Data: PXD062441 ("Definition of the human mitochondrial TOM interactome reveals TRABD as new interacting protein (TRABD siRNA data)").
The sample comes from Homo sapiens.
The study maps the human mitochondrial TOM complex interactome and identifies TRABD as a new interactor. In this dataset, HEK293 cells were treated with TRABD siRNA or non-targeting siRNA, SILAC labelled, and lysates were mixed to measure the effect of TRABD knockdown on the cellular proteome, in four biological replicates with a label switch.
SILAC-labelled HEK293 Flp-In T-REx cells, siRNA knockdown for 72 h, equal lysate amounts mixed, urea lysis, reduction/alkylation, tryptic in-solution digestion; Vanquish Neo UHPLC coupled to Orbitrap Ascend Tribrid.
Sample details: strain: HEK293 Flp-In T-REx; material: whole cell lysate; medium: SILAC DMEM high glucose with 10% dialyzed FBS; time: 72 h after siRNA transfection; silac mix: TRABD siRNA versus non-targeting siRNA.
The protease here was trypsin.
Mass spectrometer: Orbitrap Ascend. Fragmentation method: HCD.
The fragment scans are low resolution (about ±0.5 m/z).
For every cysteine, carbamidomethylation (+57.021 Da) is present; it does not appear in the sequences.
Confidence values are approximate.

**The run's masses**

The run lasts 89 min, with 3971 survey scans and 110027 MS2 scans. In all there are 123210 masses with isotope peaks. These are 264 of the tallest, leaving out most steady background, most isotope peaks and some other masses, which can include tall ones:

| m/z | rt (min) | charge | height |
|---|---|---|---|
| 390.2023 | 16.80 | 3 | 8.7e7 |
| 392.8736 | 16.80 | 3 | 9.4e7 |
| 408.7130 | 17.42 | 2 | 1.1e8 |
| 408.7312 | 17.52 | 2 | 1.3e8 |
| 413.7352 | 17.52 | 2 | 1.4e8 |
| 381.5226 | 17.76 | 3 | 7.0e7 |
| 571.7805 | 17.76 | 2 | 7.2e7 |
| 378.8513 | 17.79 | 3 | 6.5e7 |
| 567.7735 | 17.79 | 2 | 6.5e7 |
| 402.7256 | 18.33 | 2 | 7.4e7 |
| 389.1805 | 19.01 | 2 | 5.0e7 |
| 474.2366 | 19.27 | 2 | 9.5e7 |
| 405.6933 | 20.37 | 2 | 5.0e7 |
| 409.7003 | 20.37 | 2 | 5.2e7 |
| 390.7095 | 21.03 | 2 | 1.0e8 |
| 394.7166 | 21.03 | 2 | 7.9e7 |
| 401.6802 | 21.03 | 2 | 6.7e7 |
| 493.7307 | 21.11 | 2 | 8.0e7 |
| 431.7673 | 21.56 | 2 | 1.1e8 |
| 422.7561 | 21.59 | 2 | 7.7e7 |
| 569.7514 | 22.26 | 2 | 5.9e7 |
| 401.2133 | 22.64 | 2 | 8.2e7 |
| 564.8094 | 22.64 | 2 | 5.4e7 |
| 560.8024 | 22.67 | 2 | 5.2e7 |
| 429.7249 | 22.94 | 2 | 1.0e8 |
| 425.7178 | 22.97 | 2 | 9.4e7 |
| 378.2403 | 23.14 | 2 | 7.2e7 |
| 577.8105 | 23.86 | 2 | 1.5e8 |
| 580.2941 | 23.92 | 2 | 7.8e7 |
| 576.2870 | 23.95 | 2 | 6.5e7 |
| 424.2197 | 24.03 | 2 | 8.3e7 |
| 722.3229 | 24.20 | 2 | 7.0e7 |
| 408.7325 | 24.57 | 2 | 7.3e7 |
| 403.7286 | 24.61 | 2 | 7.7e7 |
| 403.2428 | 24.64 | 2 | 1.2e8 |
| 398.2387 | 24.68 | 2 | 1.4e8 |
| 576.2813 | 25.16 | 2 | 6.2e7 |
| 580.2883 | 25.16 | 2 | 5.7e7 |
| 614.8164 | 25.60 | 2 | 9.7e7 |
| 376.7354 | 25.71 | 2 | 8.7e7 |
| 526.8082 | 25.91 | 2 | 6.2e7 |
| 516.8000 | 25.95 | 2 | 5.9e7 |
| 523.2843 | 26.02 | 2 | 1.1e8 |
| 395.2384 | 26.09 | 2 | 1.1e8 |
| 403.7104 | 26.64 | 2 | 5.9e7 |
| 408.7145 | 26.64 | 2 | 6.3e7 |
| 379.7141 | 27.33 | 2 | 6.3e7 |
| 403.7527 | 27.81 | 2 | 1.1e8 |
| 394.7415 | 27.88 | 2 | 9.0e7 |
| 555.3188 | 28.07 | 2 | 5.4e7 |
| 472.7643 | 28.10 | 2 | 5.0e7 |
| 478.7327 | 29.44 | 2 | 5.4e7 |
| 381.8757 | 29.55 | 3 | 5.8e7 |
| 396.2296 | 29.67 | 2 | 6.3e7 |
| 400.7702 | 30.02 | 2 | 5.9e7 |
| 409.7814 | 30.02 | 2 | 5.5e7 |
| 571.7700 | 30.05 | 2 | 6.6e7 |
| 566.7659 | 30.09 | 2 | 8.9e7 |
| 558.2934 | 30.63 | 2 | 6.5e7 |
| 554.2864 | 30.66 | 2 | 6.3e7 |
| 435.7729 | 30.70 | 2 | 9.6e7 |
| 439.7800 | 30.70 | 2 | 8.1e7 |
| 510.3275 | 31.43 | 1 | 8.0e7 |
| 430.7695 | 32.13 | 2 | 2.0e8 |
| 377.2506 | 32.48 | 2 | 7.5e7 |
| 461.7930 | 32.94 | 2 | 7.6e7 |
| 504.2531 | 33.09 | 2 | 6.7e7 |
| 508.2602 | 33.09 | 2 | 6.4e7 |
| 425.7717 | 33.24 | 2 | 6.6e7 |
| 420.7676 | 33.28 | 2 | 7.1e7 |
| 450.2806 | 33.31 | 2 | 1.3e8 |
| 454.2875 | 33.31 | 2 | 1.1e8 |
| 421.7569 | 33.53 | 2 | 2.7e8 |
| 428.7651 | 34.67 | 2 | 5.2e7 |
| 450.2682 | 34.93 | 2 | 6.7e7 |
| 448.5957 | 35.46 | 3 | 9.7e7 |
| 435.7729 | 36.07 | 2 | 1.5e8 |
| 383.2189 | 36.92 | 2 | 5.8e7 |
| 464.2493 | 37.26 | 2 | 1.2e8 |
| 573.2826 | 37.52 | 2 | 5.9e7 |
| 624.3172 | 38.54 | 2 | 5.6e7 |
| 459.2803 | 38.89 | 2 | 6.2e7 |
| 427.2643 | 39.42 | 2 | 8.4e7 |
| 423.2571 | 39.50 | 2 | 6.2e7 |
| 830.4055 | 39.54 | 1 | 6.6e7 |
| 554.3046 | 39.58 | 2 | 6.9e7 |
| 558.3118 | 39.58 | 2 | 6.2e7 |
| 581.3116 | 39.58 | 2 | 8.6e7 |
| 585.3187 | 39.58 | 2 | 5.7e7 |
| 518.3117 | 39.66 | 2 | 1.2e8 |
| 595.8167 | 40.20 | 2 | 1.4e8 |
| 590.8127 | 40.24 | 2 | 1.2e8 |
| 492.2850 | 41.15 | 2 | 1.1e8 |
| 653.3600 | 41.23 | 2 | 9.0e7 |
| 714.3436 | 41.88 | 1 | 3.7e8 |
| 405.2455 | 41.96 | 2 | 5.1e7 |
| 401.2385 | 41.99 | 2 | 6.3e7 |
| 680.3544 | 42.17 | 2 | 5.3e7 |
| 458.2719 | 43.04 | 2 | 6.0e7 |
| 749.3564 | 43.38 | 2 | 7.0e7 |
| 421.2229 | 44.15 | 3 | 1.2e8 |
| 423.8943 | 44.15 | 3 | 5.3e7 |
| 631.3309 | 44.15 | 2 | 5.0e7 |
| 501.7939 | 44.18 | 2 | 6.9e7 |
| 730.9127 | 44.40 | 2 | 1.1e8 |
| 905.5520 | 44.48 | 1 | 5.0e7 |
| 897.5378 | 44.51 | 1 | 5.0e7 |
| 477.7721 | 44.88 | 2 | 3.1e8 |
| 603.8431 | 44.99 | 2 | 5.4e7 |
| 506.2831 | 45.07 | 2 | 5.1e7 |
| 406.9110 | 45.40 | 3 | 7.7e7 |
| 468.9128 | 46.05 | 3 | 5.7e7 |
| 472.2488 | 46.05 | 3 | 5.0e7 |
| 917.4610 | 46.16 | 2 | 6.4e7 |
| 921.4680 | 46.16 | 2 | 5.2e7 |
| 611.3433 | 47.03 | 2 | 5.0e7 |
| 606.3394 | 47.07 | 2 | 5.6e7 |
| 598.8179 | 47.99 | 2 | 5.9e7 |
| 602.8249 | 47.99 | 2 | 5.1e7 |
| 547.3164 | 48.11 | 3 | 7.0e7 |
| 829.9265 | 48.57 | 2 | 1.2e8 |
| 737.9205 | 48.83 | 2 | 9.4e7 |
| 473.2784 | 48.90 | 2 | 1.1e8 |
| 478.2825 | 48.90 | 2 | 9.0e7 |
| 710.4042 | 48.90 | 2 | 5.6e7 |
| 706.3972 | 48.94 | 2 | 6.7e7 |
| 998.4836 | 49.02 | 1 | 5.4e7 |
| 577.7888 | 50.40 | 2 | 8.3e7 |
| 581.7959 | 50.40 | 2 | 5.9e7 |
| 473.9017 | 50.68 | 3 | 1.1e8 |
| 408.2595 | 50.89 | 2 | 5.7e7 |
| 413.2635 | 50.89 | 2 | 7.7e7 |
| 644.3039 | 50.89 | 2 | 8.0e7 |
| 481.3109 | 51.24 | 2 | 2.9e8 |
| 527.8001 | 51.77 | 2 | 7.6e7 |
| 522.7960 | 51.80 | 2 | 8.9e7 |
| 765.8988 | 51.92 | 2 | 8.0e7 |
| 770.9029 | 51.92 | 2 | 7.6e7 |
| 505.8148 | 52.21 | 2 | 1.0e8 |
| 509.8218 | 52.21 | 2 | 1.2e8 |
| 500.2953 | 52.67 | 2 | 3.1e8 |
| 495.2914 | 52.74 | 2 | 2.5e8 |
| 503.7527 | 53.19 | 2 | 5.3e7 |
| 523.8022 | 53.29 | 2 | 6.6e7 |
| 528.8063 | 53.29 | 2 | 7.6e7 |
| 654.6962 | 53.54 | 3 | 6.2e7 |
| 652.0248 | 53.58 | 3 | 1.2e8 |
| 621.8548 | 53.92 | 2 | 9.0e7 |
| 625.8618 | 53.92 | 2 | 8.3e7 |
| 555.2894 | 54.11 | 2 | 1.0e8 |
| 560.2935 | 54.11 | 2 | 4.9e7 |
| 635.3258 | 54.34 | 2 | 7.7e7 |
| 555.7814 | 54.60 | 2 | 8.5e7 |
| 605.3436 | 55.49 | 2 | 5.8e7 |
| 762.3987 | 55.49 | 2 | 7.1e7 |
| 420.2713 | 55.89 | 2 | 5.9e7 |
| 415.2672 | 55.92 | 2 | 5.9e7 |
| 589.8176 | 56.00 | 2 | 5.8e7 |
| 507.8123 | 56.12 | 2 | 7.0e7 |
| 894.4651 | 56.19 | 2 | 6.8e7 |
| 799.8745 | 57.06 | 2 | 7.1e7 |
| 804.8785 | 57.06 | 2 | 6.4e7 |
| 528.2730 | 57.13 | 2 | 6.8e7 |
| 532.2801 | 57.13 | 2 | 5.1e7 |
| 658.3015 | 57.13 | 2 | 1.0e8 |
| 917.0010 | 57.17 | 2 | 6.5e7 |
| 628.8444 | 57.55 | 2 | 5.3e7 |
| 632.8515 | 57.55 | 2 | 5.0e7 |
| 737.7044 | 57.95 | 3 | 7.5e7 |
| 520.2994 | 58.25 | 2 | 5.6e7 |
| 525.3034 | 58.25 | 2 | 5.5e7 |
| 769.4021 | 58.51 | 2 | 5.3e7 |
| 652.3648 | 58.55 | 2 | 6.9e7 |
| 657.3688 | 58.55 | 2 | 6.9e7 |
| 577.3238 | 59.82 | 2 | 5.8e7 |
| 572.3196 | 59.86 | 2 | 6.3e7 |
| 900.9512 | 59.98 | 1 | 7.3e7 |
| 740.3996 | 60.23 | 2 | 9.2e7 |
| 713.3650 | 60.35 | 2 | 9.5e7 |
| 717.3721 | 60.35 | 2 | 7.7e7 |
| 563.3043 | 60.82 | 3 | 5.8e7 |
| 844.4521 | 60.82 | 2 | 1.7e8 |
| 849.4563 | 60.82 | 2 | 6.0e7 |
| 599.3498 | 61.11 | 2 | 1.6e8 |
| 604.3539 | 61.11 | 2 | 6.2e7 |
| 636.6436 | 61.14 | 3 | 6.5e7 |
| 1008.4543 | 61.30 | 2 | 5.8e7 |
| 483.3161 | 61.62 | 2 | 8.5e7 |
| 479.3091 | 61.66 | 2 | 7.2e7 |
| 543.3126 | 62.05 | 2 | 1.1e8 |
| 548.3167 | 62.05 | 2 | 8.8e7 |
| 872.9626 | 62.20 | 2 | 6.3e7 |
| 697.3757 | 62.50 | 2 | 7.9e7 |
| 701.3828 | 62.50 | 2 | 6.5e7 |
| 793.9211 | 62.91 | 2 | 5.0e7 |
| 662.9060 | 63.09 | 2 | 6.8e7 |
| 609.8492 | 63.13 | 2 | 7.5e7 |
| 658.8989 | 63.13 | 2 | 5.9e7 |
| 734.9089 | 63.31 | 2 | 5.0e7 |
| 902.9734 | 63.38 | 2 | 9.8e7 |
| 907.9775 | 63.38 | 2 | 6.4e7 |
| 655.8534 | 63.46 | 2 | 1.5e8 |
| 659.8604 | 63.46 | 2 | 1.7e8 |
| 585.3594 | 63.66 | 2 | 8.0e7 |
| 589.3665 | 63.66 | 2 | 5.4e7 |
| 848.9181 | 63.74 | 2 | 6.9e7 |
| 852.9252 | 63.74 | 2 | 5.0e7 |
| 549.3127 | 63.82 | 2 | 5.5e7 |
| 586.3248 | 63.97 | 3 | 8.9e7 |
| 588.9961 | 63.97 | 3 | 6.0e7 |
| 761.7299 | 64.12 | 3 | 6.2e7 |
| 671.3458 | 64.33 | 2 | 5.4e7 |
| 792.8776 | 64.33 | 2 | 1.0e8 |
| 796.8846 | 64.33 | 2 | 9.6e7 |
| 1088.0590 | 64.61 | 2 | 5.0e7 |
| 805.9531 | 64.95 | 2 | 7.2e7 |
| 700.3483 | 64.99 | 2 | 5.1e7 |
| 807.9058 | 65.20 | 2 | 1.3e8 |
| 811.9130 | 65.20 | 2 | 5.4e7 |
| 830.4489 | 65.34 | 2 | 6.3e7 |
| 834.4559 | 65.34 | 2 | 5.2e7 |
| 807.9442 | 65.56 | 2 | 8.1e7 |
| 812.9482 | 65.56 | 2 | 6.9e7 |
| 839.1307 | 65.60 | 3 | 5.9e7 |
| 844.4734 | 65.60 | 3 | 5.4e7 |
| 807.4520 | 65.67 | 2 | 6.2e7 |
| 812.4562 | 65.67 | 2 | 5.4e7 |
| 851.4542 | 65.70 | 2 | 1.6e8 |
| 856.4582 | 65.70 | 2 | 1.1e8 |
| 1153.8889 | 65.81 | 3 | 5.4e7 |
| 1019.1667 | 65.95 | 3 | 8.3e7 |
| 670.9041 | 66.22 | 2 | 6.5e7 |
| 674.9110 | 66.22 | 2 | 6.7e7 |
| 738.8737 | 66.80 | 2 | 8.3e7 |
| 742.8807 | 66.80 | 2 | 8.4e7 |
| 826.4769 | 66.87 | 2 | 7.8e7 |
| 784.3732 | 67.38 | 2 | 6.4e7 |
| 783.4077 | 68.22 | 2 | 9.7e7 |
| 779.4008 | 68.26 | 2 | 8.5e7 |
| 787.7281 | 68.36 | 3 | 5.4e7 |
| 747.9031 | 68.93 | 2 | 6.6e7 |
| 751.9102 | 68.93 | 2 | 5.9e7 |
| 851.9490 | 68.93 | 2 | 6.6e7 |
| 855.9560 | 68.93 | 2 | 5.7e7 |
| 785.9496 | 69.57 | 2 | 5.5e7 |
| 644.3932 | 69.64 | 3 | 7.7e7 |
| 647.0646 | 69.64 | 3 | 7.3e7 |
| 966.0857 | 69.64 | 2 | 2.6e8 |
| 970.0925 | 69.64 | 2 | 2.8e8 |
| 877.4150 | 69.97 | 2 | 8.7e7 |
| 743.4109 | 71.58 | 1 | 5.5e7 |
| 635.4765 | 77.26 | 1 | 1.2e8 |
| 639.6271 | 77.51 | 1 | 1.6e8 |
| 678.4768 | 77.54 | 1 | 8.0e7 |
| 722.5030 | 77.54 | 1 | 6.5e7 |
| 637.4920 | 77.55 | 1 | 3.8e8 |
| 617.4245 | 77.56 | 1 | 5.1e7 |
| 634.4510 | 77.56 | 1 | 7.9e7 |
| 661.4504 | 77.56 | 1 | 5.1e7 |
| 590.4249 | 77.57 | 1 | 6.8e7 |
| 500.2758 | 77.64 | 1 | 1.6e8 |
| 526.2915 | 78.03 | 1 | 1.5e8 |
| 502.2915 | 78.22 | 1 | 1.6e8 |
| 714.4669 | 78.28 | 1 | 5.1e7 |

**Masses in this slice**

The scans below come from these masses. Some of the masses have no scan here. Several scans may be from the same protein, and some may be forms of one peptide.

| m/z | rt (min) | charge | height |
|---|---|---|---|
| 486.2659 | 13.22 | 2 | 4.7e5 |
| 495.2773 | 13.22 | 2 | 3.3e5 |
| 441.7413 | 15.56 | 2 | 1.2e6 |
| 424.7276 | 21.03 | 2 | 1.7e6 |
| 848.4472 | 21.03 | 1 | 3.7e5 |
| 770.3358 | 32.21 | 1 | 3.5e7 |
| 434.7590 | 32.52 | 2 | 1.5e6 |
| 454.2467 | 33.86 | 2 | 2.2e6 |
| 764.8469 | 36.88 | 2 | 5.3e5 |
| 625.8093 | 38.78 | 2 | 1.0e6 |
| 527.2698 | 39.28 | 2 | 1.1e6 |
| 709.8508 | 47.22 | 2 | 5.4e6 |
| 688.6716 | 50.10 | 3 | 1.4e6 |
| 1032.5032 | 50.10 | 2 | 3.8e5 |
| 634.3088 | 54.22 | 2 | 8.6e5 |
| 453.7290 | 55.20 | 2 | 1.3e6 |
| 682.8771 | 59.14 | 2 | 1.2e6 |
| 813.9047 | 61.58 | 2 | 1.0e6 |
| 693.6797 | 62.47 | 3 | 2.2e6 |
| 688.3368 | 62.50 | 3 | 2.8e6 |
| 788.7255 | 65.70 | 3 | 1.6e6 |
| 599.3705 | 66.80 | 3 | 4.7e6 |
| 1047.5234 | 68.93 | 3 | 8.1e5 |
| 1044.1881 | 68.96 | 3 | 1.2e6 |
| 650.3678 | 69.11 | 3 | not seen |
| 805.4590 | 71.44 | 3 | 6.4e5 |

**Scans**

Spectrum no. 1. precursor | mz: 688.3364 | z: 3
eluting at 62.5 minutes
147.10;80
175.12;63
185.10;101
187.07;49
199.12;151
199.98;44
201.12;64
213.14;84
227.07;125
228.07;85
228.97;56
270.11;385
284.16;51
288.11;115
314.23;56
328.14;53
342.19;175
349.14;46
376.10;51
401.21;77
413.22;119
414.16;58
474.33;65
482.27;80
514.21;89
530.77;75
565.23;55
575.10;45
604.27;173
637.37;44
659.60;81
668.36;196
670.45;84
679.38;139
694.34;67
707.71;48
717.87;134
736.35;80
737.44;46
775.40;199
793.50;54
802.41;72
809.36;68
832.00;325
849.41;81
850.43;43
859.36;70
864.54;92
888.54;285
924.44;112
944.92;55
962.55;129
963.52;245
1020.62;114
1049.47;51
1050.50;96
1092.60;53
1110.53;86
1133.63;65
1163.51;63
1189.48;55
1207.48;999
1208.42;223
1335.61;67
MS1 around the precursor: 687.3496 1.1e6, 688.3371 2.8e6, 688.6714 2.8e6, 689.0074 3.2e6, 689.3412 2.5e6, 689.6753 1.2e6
Peak assignments: 349.14 [y3 +MAK], 565.23 [y5 +TD], 694.34 [y6 +E], 809.36 [y7 +D], 924.44 [y8 +D], 1110.53 [y9 +W], 1207.48 [y10 +P], 604.27 [y10^2+], 1335.61 [y11 +K], 668.36 [y11^2+], 717.87 [y12^2+ +V], 775.40 [y13^2+ +D], 832.00 [y14^2+ +L], 888.54 [y15^2+ +L], 944.92 [y16^2+ +I], 288.11 [b3 +SSI], 401.21 [b4 +L], 514.21 [b5 +L], 1189.48 [y10-18], 270.11 [b3-18], 659.60 [y17^3+ or y11-18^2+], 849.41 [b15-17^2+ or b15-18^2+], 1208.42 [y10 M+1]
Interpretation: SSILLDVKPWDDETDMAK (confidence 0.99)
From: Elongation factor 1-beta (EEF1B2, P24534)

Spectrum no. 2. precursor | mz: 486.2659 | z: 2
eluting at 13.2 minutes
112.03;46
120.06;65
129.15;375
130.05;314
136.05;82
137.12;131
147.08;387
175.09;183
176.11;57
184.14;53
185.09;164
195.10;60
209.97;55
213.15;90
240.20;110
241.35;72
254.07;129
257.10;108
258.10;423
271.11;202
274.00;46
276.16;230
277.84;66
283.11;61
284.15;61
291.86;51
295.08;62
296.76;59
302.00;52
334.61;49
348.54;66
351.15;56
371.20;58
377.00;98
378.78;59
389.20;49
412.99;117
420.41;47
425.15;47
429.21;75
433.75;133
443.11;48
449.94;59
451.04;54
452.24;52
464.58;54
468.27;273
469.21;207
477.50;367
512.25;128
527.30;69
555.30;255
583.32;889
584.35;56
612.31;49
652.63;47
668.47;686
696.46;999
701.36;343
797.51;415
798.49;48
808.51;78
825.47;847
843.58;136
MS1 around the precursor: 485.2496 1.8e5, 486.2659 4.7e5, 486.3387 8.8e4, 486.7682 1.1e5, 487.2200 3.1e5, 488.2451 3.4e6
Peak assignments: 147.08 [y1 +K], 276.16 [y2 +E], 389.20 [y3 +L], 701.36 [y7], 429.21 [y8^2+ +R], 271.11 [b2 +NR], 425.15 [b4 +PG], 213.15 [b4^2+], 512.25 [b5 +S], 583.32 [b6 +A], 696.46 [b7 +L], 825.47 [b8 +E], 129.15 [y1-18], 258.10 [y2-18], 371.20 [y3-18], 254.07 [b2-17], 555.30 [a6], 477.50 [precursor-18^2+], 584.35 [b6 M+1]
Interpretation: NRPGSALEK (confidence 0.99)
From: Cytochrome b-c1 complex subunit 1, mitochondrial (UQCRC1, P31930)

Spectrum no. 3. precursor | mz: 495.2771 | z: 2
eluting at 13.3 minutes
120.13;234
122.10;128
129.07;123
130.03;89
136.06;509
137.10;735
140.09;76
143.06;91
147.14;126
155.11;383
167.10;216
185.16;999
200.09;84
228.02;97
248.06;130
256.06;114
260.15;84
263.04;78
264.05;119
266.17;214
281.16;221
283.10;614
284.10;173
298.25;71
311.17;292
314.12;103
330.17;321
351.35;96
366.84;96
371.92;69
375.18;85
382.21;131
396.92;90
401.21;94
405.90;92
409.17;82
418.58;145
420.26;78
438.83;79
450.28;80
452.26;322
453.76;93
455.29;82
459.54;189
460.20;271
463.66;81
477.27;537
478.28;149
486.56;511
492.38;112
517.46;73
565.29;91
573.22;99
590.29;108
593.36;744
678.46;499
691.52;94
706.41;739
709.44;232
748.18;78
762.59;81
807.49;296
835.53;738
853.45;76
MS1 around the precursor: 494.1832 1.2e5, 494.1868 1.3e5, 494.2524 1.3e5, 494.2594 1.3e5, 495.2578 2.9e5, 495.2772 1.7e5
Peak assignments: 155.11 [y1 +K[Label:13C(6)15N(2)]], 709.44 [y7], 281.16 [b2 +NR[Label:13C(6)15N(4)]], 593.36 [b6], 706.41 [b7 +L], 835.53 [b8 +E], 137.10 [y1-18], 266.17 [y2-18], 450.28 [y4-18], 263.04 [b2-18], 565.29 [a6], 807.49 [a8], 486.56 [precursor-18^2+]
Interpretation: NR[Label:13C(6)15N(4)]PGSALEK[Label:13C(6)15N(2)] (confidence 0.98)
From: Cytochrome b-c1 complex subunit 1, mitochondrial (UQCRC1, P31930)

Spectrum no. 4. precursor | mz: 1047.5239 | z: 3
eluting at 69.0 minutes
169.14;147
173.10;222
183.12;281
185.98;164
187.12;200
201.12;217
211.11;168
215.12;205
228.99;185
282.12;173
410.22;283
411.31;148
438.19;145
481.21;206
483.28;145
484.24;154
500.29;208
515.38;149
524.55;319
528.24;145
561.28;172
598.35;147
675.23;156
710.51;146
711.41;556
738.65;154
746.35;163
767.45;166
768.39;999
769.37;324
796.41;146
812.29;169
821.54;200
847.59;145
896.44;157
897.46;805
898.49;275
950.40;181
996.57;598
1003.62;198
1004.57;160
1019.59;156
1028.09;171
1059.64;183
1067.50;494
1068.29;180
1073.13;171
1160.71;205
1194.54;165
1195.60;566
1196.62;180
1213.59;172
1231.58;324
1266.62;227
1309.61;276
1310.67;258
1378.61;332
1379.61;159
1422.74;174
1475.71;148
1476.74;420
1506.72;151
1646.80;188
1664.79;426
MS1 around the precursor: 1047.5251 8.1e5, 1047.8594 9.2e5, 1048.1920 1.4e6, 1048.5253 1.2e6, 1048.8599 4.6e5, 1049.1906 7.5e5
Peak assignments: 711.41 [y6], 768.39 [y7 +G], 897.46 [y8 +E], 996.57 [y9 +V], 1067.50 [y10 +A], 1195.60 [y11 +Q], 598.35 [y11^2+], 1266.62 [y12 +A], 1476.74 [y14 +PL], 215.12 [b2 +DV], 1059.64 [b9], 1160.71 [b10 +T], 1231.58 [b11 +A], 1378.61 [b12 +F], 1506.72 [b13 +Q], 1664.79 [b15 +GT], 1073.13 [b20^2+], 1213.59 [b11-18], 1646.80 [b15-18], 187.12 [a2], 769.37 [y7 M+1], 898.49 [y8 M+1], 1196.62 [y11 M+1], 1379.61 [b12 M+1]
Interpretation: DVVFNYLHATAFQGTPLAQAVEGPSENVR[Label:13C(6)15N(4)] (confidence 0.99)
From: Cytochrome b-c1 complex subunit 1, mitochondrial (UQCRC1, P31930)

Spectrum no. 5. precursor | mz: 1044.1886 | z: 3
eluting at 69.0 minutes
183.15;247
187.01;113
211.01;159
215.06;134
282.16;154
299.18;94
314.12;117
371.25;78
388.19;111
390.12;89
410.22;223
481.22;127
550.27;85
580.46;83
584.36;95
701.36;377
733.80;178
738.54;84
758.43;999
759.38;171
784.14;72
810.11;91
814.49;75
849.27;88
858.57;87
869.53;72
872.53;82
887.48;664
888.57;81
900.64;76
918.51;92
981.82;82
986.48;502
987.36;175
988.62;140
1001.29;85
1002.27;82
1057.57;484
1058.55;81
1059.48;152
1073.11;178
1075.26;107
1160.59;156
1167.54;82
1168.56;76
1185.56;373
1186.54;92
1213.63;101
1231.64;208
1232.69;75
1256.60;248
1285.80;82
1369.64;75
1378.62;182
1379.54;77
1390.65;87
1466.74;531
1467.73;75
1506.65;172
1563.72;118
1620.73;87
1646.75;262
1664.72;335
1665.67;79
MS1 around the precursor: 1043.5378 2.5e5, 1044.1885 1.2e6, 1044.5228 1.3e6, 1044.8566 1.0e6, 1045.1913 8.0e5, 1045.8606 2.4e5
Compared with scan 4, this peptide measures about 10.01 Da lighter. Recurring here: that scan's b2, b9, b10, b11, b12, b13, b15 and b20^2+. Shifted by that mass: that scan's y6 to 701.36, y7 to 758.43, y8 to 887.48, y9 to 986.48, y10 to 1057.57.
Peak assignments: 388.19 [y3 +NVR], 701.36 [y6 +PSE], 758.43 [y7 +G], 887.48 [y8 +E], 986.48 [y9 +V], 1057.57 [y10 +A], 1185.56 [y11 +Q], 1256.60 [y12 +A], 1369.64 [y13 +L], 1466.74 [y14 +P], 733.80 [y14^2+], 215.06 [b2 +DV], 314.12 [b3 +V], 1059.48 [b9], 1160.59 [b10 +T], 1231.64 [b11 +A], 1378.62 [b12 +F], 1506.65 [b13 +Q], 1563.72 [b14 +G], 1664.72 [b15 +T], 1073.11 [b20^2+], 371.25 [y3-17], 869.53 [y8-18], 1167.54 [y11-18], 1213.63 [b11-18], 1646.75 [b15-18], 872.53 [b16-18^2+], 187.01 [a2], 759.38 [y7 M+1], 888.57 [y8 M+1], 987.36 [y9 M+1], 1058.55 [y10 M+1], 1186.54 [y11 M+1], 1232.69 [b11 M+1], 1379.54 [b12 M+1], 1467.73 [y14 M+1], 1665.67 [b15 M+1]
Interpretation: DVVFNYLHATAFQGTPLAQAVEGPSENVR (confidence 0.99)
From: Cytochrome b-c1 complex subunit 1, mitochondrial (UQCRC1, P31930)

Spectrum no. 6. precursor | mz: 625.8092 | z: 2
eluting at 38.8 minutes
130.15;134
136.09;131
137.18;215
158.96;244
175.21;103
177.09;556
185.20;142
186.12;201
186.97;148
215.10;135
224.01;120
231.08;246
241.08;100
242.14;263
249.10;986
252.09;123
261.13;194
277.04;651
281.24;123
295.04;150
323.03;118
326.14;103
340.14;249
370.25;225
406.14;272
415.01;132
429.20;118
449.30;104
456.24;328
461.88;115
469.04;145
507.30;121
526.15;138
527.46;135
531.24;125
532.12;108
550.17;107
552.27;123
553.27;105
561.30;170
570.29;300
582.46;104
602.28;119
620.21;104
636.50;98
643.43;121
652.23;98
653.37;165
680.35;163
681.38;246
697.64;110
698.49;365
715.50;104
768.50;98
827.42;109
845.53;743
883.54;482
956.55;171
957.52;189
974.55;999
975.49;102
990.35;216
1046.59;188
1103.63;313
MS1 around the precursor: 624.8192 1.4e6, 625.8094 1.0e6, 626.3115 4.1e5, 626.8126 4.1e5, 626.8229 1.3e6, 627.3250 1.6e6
Peak assignments: 242.14 [y2 +SK[Label:13C(6)15N(2)]], 456.24 [y4 +TL], 570.29 [y5 +N], 698.49 [y6 +Q], 845.53 [y7 +F], 974.55 [y8 +E], 1103.63 [y9 +E], 277.04 [b2 +FE], 406.14 [b3 +E], 681.38 [b5 +FQ], 137.18 [y1-18], 680.35 [y6-18], 827.42 [y7-18], 956.55 [y8-18], 957.52 [y8-17], 249.10 [a2], 552.27 [y9^2+ or y5-18], 975.49 [y8 M+1]
Interpretation: FEEFQNTLSK[Label:13C(6)15N(2)] (confidence 0.99)
From: Alpha-taxilin (TXLNA, P40222)

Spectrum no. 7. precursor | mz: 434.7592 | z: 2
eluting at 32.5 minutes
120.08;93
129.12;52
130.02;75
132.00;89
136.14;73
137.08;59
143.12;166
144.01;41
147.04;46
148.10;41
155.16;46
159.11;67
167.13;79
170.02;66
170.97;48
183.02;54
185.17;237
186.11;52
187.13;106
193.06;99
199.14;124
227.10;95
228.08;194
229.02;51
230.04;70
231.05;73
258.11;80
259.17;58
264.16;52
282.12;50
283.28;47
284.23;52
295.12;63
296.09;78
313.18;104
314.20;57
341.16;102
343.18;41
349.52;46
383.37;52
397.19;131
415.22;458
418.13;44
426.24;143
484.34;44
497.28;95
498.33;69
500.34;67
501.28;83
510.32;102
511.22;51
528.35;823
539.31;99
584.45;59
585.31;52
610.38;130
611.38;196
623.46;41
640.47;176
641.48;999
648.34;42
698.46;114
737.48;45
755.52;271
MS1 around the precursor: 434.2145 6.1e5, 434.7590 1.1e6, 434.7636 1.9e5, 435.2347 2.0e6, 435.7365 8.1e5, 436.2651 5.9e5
Peak assignments: 185.17 [y1 +R[Label:13C(6)15N(4)]], 314.20 [y2 +E], 415.22 [y3 +T], 528.35 [y4 +I], 641.48 [y5 +L], 228.08 [b3 +GGI], 341.16 [b4 +L], 167.13 [y1-18], 397.19 [y3-18], 510.32 [y4-18], 623.46 [y5-18], 737.48 [y6-17]
Interpretation: GGILITER[Label:13C(6)15N(4)] (confidence 0.99)
From: DNA mismatch repair protein Msh2 (MSH2, P43246)

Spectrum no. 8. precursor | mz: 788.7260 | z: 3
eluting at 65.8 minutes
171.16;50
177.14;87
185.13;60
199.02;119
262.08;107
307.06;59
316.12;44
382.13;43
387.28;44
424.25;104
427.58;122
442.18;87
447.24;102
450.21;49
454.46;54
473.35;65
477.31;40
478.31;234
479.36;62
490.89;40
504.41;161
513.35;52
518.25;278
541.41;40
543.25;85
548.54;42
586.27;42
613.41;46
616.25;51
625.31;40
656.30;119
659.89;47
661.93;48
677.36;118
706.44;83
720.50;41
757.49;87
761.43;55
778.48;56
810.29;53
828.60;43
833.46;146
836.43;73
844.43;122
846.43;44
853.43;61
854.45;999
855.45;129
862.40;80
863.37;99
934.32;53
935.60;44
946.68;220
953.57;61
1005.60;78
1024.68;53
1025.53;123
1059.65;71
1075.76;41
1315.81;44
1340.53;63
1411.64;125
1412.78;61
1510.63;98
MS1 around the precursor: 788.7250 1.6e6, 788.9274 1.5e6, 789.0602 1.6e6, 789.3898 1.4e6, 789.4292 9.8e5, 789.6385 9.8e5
Peak assignments: 185.13 [y1 +R[Label:13C(6)15N(4)]], 442.18 [y3 +PC], 543.25 [y4 +T], 656.30 [y5 +L], 757.49 [y6 +T], 854.45 [y7 +P], 427.58 [y7^2+], 953.57 [y8 +V], 477.31 [y8^2+], 1024.68 [y9 +A], 478.31 [b5], 761.43 [b7 +PW], 862.40 [b8 +T], 1025.53 [b9 +Y], 613.41 [b11^2+ +AE], 1340.53 [b12 +D], 1411.64 [b13 +A], 706.44 [b13^2+], 1510.63 [b14 +V], 424.25 [y3-18], 836.43 [y7-18], 844.43 [b8-18], 479.36 [b5 M+1], 855.45 [y7 M+1], 1412.78 [b13 M+1]
Interpretation: HLGGIPWTYAEDAVPTLTPCR[Label:13C(6)15N(4)] (confidence 0.99)
From: Cytochrome b-c1 complex subunit 1, mitochondrial (UQCRC1, P31930)

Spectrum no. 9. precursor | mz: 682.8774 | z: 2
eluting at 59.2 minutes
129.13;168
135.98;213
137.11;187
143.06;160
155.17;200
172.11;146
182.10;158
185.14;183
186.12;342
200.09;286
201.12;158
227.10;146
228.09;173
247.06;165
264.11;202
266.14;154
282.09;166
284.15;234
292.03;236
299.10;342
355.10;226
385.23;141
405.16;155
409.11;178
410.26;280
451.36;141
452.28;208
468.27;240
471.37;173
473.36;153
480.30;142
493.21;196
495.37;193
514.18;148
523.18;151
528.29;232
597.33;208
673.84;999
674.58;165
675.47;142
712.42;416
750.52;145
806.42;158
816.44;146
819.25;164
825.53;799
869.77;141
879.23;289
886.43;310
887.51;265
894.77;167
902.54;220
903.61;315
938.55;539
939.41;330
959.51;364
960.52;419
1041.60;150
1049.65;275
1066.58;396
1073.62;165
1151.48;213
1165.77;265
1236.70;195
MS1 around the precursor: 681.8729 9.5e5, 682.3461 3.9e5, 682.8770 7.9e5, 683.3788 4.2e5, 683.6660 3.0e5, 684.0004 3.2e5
Peak assignments: 155.17 [y1 +K[Label:13C(6)15N(2)]], 284.15 [y2 +E], 355.10 [y3 +A], 468.27 [y4 +L], 597.33 [y5 +E], 712.42 [y6 +D], 825.53 [y7 +L], 938.55 [y8 +I], 1066.58 [y9 +Q], 1165.77 [y10 +V], 1236.70 [y11 +A], 200.09 [b2 +QA], 299.10 [b3 +V], 266.14 [y2-18], 182.10 [b2-18], 282.09 [b3-17], 410.26 [b4-17], 523.18 [b5-17], 172.11 [a2], 673.84 [precursor-18^2+], 939.41 [y8 M+1]
Interpretation: QAVQILDELAEK[Label:13C(6)15N(2)] (confidence 0.99)
From: Endophilin-A2 (SH3GL1, Q99961)

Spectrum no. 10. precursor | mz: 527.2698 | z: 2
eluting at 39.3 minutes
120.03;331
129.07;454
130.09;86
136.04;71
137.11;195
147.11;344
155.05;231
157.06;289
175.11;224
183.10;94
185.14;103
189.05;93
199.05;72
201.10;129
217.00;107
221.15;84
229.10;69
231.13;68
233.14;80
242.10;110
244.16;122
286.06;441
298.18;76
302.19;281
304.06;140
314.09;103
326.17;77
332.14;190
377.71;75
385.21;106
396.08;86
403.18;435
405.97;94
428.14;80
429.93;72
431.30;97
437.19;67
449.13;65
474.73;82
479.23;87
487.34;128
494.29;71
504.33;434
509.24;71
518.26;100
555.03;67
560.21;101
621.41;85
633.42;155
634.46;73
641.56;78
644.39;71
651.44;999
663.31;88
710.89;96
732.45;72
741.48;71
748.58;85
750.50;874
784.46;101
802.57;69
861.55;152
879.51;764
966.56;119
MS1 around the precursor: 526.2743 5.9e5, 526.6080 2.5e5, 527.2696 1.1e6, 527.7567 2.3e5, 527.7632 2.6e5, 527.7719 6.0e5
Peak assignments: 155.05 [y1 +K[Label:13C(6)15N(2)]], 302.19 [y2 +F], 504.33 [y4 +TT], 651.44 [y5 +F], 326.17 [y5^2+], 750.50 [y6 +V], 879.51 [y7 +E], 966.56 [y8 +S], 175.11 [b2 +SS], 304.06 [b3 +E], 137.11 [y1-18], 487.34 [y4-17], 732.45 [y6-18], 157.06 [b2-18], 286.06 [b3-18], 385.21 [b4-18], 147.11 [a2], 403.18 [b4 or y3], 633.42 [y5-18 or b6-18], 518.26 [precursor-18^2+], 120.03 [imm F]
Interpretation: SSEVFTTFK[Label:13C(6)15N(2)] (confidence 0.99)
From: Alpha-taxilin (TXLNA, P40222)

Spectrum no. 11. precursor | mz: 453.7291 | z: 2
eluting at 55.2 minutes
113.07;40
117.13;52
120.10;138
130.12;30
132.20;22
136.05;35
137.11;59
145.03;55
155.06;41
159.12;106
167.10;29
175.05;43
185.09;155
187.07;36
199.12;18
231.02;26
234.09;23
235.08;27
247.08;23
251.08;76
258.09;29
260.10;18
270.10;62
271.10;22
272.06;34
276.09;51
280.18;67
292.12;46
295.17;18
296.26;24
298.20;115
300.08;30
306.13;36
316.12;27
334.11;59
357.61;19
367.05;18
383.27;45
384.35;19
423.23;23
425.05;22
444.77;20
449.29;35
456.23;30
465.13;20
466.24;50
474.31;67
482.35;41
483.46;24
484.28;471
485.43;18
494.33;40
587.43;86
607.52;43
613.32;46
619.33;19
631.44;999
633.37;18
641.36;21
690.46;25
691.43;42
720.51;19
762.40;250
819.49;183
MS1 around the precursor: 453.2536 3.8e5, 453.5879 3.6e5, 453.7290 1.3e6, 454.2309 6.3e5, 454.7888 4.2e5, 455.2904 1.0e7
Peak assignments: 185.09 [y1 +R[Label:13C(6)15N(4)]], 298.20 [y2 +L], 484.28 [y3 +W], 631.44 [y4 +F], 762.40 [y5 +M], 819.49 [y6 +G], 145.03 [b2 +SG], 276.09 [b3 +M], 423.23 [b4 +F], 167.10 [y1-18], 280.18 [y2-18], 466.24 [y3-18], 613.32 [y4-18], 258.09 [b3-18], 117.13 [a2], 120.10 [imm F], 159.12 [imm W], 485.43 [y3 M+1]
Interpretation: SGMFWLR[Label:13C(6)15N(4)] (confidence 0.99)
From: Cytochrome b-c1 complex subunit 1, mitochondrial (UQCRC1, P31930)

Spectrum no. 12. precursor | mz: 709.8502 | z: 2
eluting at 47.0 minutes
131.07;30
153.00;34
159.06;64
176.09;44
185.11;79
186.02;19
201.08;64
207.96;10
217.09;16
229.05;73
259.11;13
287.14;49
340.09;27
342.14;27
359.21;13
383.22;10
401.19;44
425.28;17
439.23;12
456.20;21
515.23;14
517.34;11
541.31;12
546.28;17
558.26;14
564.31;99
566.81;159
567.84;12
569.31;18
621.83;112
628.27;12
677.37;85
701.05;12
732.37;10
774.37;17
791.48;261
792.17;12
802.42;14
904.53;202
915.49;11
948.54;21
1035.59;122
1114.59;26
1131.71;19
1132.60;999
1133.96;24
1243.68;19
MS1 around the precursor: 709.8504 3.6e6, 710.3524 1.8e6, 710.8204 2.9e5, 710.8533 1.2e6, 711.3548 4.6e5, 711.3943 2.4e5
Peak assignments: 185.11 [y1 +R[Label:13C(6)15N(4)]], 401.19 [y3 +TD], 564.31 [y4 +Y], 677.37 [y5 +L], 791.48 [y6 +N], 904.53 [y7 +I], 1035.59 [y8 +M], 1132.60 [y9 +P], 566.81 [y9^2+], 159.06 [b2 +TG], 287.14 [b3 +Q], 1114.59 [y9-18], 621.83 [y10-18^2+], 131.07 [a2]
Interpretation: TGQPMINLYTDR[Label:13C(6)15N(4)] (confidence 0.99)
From: RNA-binding protein FUS (FUS, P35637)

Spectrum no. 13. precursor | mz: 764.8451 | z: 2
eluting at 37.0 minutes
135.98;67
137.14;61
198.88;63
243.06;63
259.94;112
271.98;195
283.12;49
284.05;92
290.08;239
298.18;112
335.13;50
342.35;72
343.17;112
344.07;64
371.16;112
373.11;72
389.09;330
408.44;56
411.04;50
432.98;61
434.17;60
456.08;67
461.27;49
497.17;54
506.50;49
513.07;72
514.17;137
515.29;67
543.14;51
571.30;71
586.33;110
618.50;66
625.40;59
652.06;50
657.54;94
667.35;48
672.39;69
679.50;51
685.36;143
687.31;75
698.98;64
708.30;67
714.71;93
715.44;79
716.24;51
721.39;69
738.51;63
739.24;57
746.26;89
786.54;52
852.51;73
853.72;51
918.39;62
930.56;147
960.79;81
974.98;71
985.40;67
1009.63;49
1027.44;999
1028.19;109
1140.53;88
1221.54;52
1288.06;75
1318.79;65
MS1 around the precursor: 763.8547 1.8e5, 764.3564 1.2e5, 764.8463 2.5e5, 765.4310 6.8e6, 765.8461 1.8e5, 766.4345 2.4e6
Peak assignments: 343.17 [y3 +MGK[Label:13C(6)15N(2)]], 586.33 [y6 +AGD], 687.31 [y7 +T], 930.56 [y10 +GGE], 1027.44 [y11 +P], 514.17 [y11^2+], 1140.53 [y12 +L], 290.08 [b2 +EC], 389.09 [b3 +V], 497.17 [y5-18], 1221.54 [y13-18], 271.98 [b2-18], 371.16 [b3-18], 571.30 [a5], 685.36 [a7]
Interpretation: ECVLPGGETAGDMGK[Label:13C(6)15N(2)] (confidence 0.99)
From: DNA mismatch repair protein Msh2 (MSH2, P43246)

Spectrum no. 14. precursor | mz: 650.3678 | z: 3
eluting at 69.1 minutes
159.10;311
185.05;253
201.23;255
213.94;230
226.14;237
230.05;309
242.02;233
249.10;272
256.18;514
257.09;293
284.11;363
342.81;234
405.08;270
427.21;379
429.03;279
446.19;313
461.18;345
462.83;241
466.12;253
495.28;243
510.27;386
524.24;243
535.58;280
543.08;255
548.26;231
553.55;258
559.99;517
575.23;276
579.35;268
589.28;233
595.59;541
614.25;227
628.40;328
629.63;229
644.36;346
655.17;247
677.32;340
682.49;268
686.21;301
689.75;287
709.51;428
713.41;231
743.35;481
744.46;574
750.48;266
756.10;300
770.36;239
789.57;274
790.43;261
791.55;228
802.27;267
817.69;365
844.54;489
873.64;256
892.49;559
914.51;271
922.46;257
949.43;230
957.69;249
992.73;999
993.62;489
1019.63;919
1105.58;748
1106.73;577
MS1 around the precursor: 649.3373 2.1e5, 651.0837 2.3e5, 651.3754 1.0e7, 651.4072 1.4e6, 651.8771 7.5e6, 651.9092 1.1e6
Peak assignments: 284.11 [y2 +EK[Label:13C(6)15N(2)]], 709.51 [y6], 922.46 [y8 +NV], 1019.63 [y9 +P], 510.27 [y9^2+], 744.46 [y13^2+], 575.23 [b5], 466.12 [b8^2+ +NQL], 677.32 [b12^2+], 579.35 [y5-17], 249.10 [a2], 405.08 [b3 or y7^2+]
Interpretation: LYQGINQLPNVIQALEK[Label:13C(6)15N(2)] (confidence 0.99)
From: DNA mismatch repair protein Msh2 (MSH2, P43246)

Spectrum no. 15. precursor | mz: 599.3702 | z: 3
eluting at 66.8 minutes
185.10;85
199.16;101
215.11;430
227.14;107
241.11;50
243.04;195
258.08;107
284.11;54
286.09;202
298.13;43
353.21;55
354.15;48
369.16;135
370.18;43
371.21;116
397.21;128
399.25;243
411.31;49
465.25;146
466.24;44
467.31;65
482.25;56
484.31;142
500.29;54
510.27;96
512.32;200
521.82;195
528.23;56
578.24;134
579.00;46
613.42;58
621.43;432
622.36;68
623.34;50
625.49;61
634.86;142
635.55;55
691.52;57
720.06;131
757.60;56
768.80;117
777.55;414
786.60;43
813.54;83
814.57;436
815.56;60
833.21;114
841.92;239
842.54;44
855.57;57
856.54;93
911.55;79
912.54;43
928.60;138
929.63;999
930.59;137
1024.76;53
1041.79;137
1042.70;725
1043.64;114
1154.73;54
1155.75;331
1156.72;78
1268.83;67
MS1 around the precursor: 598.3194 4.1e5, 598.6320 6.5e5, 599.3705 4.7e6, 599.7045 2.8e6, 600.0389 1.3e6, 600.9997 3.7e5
Against scan 7, the neutral mass is about 927.58 Da heavier. Shared peaks include scan 7's y1 and y4. Moved by the same mass: scan 7's b3 to 1155.75 (b10 here), b4 to 1268.83 (b11 here).
Peak assignments: 185.10 [y1 +R[Label:13C(6)15N(4)]], 528.23 [y4 +ITE], 841.92 [y14^2+], 928.60 [b7], 465.25 [b7^2+], 1042.70 [b9 +GG], 521.82 [b9^2+], 1155.75 [b10 +I], 578.24 [b10^2+], 1268.83 [b11 +L], 634.86 [b11^2+], 691.52 [b12^2+ +I], 510.27 [y4-18], 833.21 [y14-18^2+], 484.31 [b8-18^2+], 1024.76 [b9-18], 397.21 [y3-18 or y7-18^2+], 1043.64 [b9 M+1], 1156.72 [b10 M+1]
Interpretation: LR[Label:13C(6)15N(4)]QIIQR[Label:13C(6)15N(4)]GGILITER[Label:13C(6)15N(4)] (confidence 0.98)
From: DNA mismatch repair protein Msh2 (MSH2, P43246)

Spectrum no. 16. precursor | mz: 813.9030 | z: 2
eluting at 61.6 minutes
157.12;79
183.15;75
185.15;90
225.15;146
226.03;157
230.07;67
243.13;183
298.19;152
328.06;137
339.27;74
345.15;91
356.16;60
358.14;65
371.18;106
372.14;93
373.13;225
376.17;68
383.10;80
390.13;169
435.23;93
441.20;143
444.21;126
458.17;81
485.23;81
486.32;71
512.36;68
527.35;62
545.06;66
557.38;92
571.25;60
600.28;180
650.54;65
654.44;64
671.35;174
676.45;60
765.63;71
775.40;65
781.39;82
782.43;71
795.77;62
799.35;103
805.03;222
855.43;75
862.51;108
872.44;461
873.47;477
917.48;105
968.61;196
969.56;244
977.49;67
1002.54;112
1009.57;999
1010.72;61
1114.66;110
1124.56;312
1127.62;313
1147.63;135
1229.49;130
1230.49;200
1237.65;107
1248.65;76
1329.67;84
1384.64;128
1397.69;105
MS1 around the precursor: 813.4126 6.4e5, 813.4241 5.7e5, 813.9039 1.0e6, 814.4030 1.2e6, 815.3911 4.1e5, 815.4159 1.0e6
Peak assignments: 444.21 [y3 +CEK[Label:13C(6)15N(2)]], 557.38 [y4 +L], 671.35 [y5 +N], 799.35 [y6 +Q], 1009.57 [y8 +PL], 1124.56 [y9 +D], 1237.65 [y10 +I], 1384.64 [y11 +F], 243.13 [b2 +QN], 390.13 [b3 +F], 654.44 [y5-17], 781.39 [y6-18], 225.15 [b2-18], 226.03 [b2-17], 373.13 [b3-17], 485.23 [b4-18], 600.28 [b5-18], 805.03 [precursor-18^2+], 1010.72 [y8 M+1]
Interpretation: QNFIDPLQNLCEK[Label:13C(6)15N(2)] (confidence 0.99)
From: Endophilin-A2 (SH3GL1, Q99961)

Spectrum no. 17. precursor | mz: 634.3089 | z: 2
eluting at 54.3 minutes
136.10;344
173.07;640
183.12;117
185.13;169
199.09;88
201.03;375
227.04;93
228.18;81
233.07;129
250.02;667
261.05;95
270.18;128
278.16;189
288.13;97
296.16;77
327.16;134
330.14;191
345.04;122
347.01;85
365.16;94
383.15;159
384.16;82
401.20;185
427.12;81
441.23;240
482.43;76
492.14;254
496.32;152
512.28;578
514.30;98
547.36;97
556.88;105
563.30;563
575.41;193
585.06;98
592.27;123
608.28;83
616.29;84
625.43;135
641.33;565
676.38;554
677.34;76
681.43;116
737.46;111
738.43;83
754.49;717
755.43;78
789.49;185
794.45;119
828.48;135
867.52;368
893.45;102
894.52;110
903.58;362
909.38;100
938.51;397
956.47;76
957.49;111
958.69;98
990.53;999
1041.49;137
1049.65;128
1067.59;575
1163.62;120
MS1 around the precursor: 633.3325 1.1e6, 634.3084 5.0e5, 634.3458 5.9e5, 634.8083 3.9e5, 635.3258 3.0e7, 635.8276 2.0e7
Peak assignments: 185.13 [y1 +R[Label:13C(6)15N(4)]], 345.04 [y2 +C], 492.14 [y3 +F], 563.30 [y4 +A], 676.38 [y5 +L], 789.49 [y6 +L], 903.58 [y7 +N], 990.53 [y8 +S], 278.16 [b2 +NY], 365.16 [b3 +S], 592.27 [b5 +NL], 327.16 [y2-18], 261.05 [b2-17], 250.02 [a2], 625.43 [precursor-18^2+], 136.10 [imm Y], 677.34 [y5 M+1]
Interpretation: NYSNLLAFCR[Label:13C(6)15N(4)] (confidence 0.99)
From: Metaxin-2 (MTX2, O75431)

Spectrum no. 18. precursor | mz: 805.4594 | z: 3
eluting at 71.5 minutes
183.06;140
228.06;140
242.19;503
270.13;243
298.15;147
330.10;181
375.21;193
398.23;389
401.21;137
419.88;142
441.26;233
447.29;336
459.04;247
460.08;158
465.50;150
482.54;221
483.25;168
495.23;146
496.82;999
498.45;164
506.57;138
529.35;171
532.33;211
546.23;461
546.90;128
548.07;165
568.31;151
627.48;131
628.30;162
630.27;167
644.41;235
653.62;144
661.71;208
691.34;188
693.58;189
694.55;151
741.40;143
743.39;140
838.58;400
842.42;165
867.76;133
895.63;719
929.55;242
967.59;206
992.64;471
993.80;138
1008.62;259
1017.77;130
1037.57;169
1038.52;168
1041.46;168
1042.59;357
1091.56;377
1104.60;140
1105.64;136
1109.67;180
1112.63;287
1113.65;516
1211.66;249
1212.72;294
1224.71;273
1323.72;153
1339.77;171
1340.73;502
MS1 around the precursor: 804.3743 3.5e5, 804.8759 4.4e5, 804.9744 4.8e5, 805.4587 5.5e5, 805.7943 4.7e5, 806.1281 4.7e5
Peak assignments: 401.21 [y3 +FVK[Label:13C(6)15N(2)]], 529.35 [y4 +Q], 628.30 [y5 +V], 741.40 [y6 +I], 838.58 [y7 +P], 419.88 [y7^2+], 895.63 [y8 +G], 1008.62 [y9 +L], 1224.71 [y11 +SE], 1323.72 [y12 +V], 691.34 [y19^3+], 1109.67 [y20^2+ +F], 693.58 [b6], 992.64 [b9 +GNQ], 496.82 [b9^2+], 1091.56 [b10 +V], 546.23 [b10^2+], 653.62 [y18^3+ or y12-18^2+], 993.80 [b9 M+1]
Interpretation: VPFIHVGNQVVSELGPIVQFVK[Label:13C(6)15N(2)] (confidence 0.99)
From: Metaxin-2 (MTX2, O75431)

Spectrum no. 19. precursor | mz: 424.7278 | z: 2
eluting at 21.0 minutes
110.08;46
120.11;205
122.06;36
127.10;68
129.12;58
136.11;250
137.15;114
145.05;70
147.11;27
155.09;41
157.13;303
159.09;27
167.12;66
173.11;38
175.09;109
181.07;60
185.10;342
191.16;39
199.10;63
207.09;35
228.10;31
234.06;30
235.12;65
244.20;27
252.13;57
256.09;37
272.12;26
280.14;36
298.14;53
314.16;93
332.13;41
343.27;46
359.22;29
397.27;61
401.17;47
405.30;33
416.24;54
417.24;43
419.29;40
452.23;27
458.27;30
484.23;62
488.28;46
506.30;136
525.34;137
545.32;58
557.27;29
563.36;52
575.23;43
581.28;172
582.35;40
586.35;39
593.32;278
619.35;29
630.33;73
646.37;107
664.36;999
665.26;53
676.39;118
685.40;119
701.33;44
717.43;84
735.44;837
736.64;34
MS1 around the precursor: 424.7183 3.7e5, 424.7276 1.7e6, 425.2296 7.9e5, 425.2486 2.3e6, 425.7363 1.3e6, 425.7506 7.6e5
Peak assignments: 332.13 [y2 +FR[Label:13C(6)15N(4)]], 419.29 [y3 +S], 506.30 [y4 +S], 593.32 [y5 +S], 664.36 [y6 +A], 735.44 [y7 +A], 343.27 [b4], 314.16 [y2-18], 488.28 [y4-18], 717.43 [y7-18], 157.13 [a2], 228.10 [a3], 185.10 [y1 or b2], 646.37 [b7-18 or y6-18], 120.11 [imm F], 665.26 [y6 M+1]
Interpretation: IAASSSFR[Label:13C(6)15N(4)] (confidence 0.99)
From: Endophilin-A2 (SH3GL1, Q99961)

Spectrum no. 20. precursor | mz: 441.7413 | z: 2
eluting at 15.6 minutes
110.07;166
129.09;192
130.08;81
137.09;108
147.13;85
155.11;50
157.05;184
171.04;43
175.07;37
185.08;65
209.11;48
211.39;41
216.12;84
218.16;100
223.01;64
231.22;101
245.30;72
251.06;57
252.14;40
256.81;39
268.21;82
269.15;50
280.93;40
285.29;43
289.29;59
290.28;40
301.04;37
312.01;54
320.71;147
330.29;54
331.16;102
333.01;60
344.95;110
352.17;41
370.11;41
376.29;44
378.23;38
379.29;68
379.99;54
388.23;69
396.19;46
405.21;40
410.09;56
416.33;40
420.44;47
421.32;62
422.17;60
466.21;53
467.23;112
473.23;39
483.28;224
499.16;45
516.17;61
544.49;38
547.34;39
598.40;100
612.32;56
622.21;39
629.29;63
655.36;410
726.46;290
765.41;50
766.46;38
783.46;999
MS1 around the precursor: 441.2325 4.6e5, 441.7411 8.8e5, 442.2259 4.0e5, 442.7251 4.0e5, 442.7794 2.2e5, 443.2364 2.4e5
Peak assignments: 155.11 [y1 +K[Label:13C(6)15N(2)]], 268.21 [y2 +L], 396.19 [y3 +Q], 483.28 [y4 +S], 598.40 [y5 +D], 655.36 [y6 +G], 726.46 [y7 +A], 783.46 [y8 +G], 157.05 [b2 +VG], 285.29 [b4 +AG], 137.09 [y1-18], 378.23 [y3-18], 379.29 [y3-17], 765.41 [y8-18], 129.09 [a2]
Interpretation: VGAGDSQLK[Label:13C(6)15N(2)] (confidence 0.99)
From: DNA mismatch repair protein Msh2 (MSH2, P43246)

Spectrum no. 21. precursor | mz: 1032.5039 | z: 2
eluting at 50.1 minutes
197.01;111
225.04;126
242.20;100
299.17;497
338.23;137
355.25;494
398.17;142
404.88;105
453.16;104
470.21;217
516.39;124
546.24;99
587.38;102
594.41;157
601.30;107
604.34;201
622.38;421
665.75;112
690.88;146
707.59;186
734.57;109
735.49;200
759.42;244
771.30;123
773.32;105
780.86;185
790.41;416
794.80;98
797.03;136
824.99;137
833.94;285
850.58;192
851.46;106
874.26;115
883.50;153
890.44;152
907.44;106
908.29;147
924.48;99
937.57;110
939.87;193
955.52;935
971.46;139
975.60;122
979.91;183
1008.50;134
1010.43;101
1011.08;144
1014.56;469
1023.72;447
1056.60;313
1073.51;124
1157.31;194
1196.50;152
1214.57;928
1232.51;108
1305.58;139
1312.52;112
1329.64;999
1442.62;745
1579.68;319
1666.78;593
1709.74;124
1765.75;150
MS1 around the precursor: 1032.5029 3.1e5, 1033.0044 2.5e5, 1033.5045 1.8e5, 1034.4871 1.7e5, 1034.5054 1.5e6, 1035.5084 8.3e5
Peak assignments: 242.20 [y2 +GR[Label:13C(6)15N(4)]], 355.25 [y3 +I], 470.21 [y4 +D], 759.42 [y6 +CE], 955.52 [y8 +PV], 1056.60 [y9 +T], 1214.57 [y11 +GT], 1329.64 [y12 +D], 1442.62 [y13 +L], 1579.68 [y14 +H], 790.41 [y14^2+], 1666.78 [y15 +S], 833.94 [y15^2+], 1765.75 [y16 +V], 883.50 [y16^2+], 975.60 [y18^2+ +AL], 299.17 [b3 +NAL], 398.17 [b4 +V], 622.38 [b6 +SH], 735.49 [b7 +L], 850.58 [b8 +D], 907.44 [b9 +G], 1008.50 [b10 +T], 1305.58 [b13 +TPV], 1709.74 [b16 +CED], 338.23 [y3-17], 453.16 [y4-17], 1196.50 [y11-18], 1312.52 [y12-17], 604.34 [b6-18], 890.44 [b9-17], 594.41 [a6], 1023.72 [precursor-18^2+], 851.46 [b8 M+1]
Interpretation: NALVSHLDGTTPVCEDIGR[Label:13C(6)15N(4)] (confidence 0.99)
From: Cytochrome b-c1 complex subunit 1, mitochondrial (UQCRC1, P31930)

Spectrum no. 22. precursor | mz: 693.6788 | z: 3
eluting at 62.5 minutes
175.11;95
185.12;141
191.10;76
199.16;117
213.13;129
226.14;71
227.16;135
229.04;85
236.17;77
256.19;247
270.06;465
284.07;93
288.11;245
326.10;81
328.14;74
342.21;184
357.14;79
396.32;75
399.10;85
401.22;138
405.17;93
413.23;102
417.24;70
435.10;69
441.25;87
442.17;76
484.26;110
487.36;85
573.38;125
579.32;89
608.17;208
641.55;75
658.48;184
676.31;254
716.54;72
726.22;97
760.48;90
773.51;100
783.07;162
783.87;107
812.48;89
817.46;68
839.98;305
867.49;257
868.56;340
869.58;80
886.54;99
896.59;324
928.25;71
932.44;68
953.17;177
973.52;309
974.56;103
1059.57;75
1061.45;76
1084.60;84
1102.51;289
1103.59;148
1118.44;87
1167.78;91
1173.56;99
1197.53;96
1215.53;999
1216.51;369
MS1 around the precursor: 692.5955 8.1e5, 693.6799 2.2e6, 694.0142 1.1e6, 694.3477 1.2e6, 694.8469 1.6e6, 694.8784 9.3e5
Compared with scan 1, this peptide measures about 16.03 Da heavier. The peaks in common include that scan's b3 and b4. Moved by the same mass, divided by the ion's charge: that scan's y11^2+ to 676.31, y12^2+ to 726.22, y14^2+ to 839.98, y15^2+ to 896.59, y16^2+ to 953.17.
Peak assignments: 226.14 [y2 +AK[Label:13C(6)15N(2)]], 357.14 [y3 +M], 573.38 [y5 +TD], 817.46 [y7 +DE], 932.44 [y8 +D], 1118.44 [y9 +W], 1215.53 [y10 +P], 608.17 [y10^2+], 676.31 [y11^2+ +K[Label:13C(6)15N(2)]], 726.22 [y12^2+ +V], 839.98 [y14^2+ +LD], 896.59 [y15^2+ +L], 953.17 [y16^2+ +I], 175.11 [b2 +SS], 288.11 [b3 +I], 401.22 [b4 +L], 270.06 [b3-18], 1216.51 [y10 M+1]
Interpretation: SSILLDVK[Label:13C(6)15N(2)]PWDDETDMAK[Label:13C(6)15N(2)] (confidence 0.99)
From: Elongation factor 1-beta (EEF1B2, P24534)

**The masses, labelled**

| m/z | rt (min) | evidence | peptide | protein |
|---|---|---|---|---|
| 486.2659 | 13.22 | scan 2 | NRPGSALEK | UQCRC1 |
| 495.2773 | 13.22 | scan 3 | NR[Label:13C(6)15N(4)]PGSALEK[Label:13C(6)15N(2)] | UQCRC1 |
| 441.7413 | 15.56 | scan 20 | VGAGDSQLK[Label:13C(6)15N(2)] | MSH2 |
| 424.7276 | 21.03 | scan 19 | IAASSSFR[Label:13C(6)15N(4)] | SH3GL1 |
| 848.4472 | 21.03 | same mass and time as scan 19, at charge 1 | IAASSSFR[Label:13C(6)15N(4)] | SH3GL1 |
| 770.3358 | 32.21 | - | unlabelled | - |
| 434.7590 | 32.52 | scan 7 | GGILITER[Label:13C(6)15N(4)] | MSH2 |
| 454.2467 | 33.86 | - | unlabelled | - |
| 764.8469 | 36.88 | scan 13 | ECVLPGGETAGDMGK[Label:13C(6)15N(2)] | MSH2 |
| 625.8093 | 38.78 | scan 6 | FEEFQNTLSK[Label:13C(6)15N(2)] | TXLNA |
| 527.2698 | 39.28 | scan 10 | SSEVFTTFK[Label:13C(6)15N(2)] | TXLNA |
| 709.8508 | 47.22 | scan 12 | TGQPMINLYTDR[Label:13C(6)15N(4)] | FUS |
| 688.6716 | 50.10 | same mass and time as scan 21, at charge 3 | NALVSHLDGTTPVCEDIGR[Label:13C(6)15N(4)] | UQCRC1 |
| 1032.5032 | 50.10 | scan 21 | NALVSHLDGTTPVCEDIGR[Label:13C(6)15N(4)] | UQCRC1 |
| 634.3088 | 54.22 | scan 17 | NYSNLLAFCR[Label:13C(6)15N(4)] | MTX2 |
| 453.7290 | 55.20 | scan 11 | SGMFWLR[Label:13C(6)15N(4)] | UQCRC1 |
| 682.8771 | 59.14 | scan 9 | QAVQILDELAEK[Label:13C(6)15N(2)] | SH3GL1 |
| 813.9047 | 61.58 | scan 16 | QNFIDPLQNLCEK[Label:13C(6)15N(2)] | SH3GL1 |
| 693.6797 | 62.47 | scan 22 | SSILLDVK[Label:13C(6)15N(2)]PWDDETDMAK[Label:13C(6)15N(2)] | EEF1B2 |
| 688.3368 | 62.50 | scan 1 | SSILLDVKPWDDETDMAK | EEF1B2 |
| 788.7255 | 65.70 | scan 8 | HLGGIPWTYAEDAVPTLTPCR[Label:13C(6)15N(4)] | UQCRC1 |
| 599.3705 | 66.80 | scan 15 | LR[Label:13C(6)15N(4)]QIIQR[Label:13C(6)15N(4)]GGILITER[Label:13C(6)15N(4)] | MSH2 |
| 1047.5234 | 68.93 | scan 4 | DVVFNYLHATAFQGTPLAQAVEGPSENVR[Label:13C(6)15N(4)] | UQCRC1 |
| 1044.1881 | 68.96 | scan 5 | DVVFNYLHATAFQGTPLAQAVEGPSENVR | UQCRC1 |
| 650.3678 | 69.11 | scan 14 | LYQGINQLPNVIQALEK[Label:13C(6)15N(2)] | MSH2 |
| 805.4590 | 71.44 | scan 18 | VPFIHVGNQVVSELGPIVQFVK[Label:13C(6)15N(2)] | MTX2 |

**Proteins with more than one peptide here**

- Scans 2, 3, 4, 5, 8, 11 and 21: 5 peptides of Cytochrome b-c1 complex subunit 1, mitochondrial (UQCRC1, P31930). These scans cover residues 103-111, 181-209, 249-269, 397-415 and 473-479 of its 480 residues.
- Scans 6 and 10: 2 peptides of Alpha-taxilin (TXLNA, P40222). These scans cover residues 394-412 of its 546 residues.
- Scans 7, 13, 14, 15 and 20: 5 peptides of DNA mismatch repair protein Msh2 (MSH2, P43246). These scans cover residues 198-227, 407-423 and 712-720 of its 934 residues.
- Scans 9, 16 and 19: 3 peptides of Endophilin-A2 (SH3GL1, Q99961). These scans cover residues 137-149, 228-239 and 283-290 of its 368 residues.
- Scans 17 and 18: 2 peptides of Metaxin-2 (MTX2, O75431). These scans cover residues 72-93 and 238-247 of its 263 residues.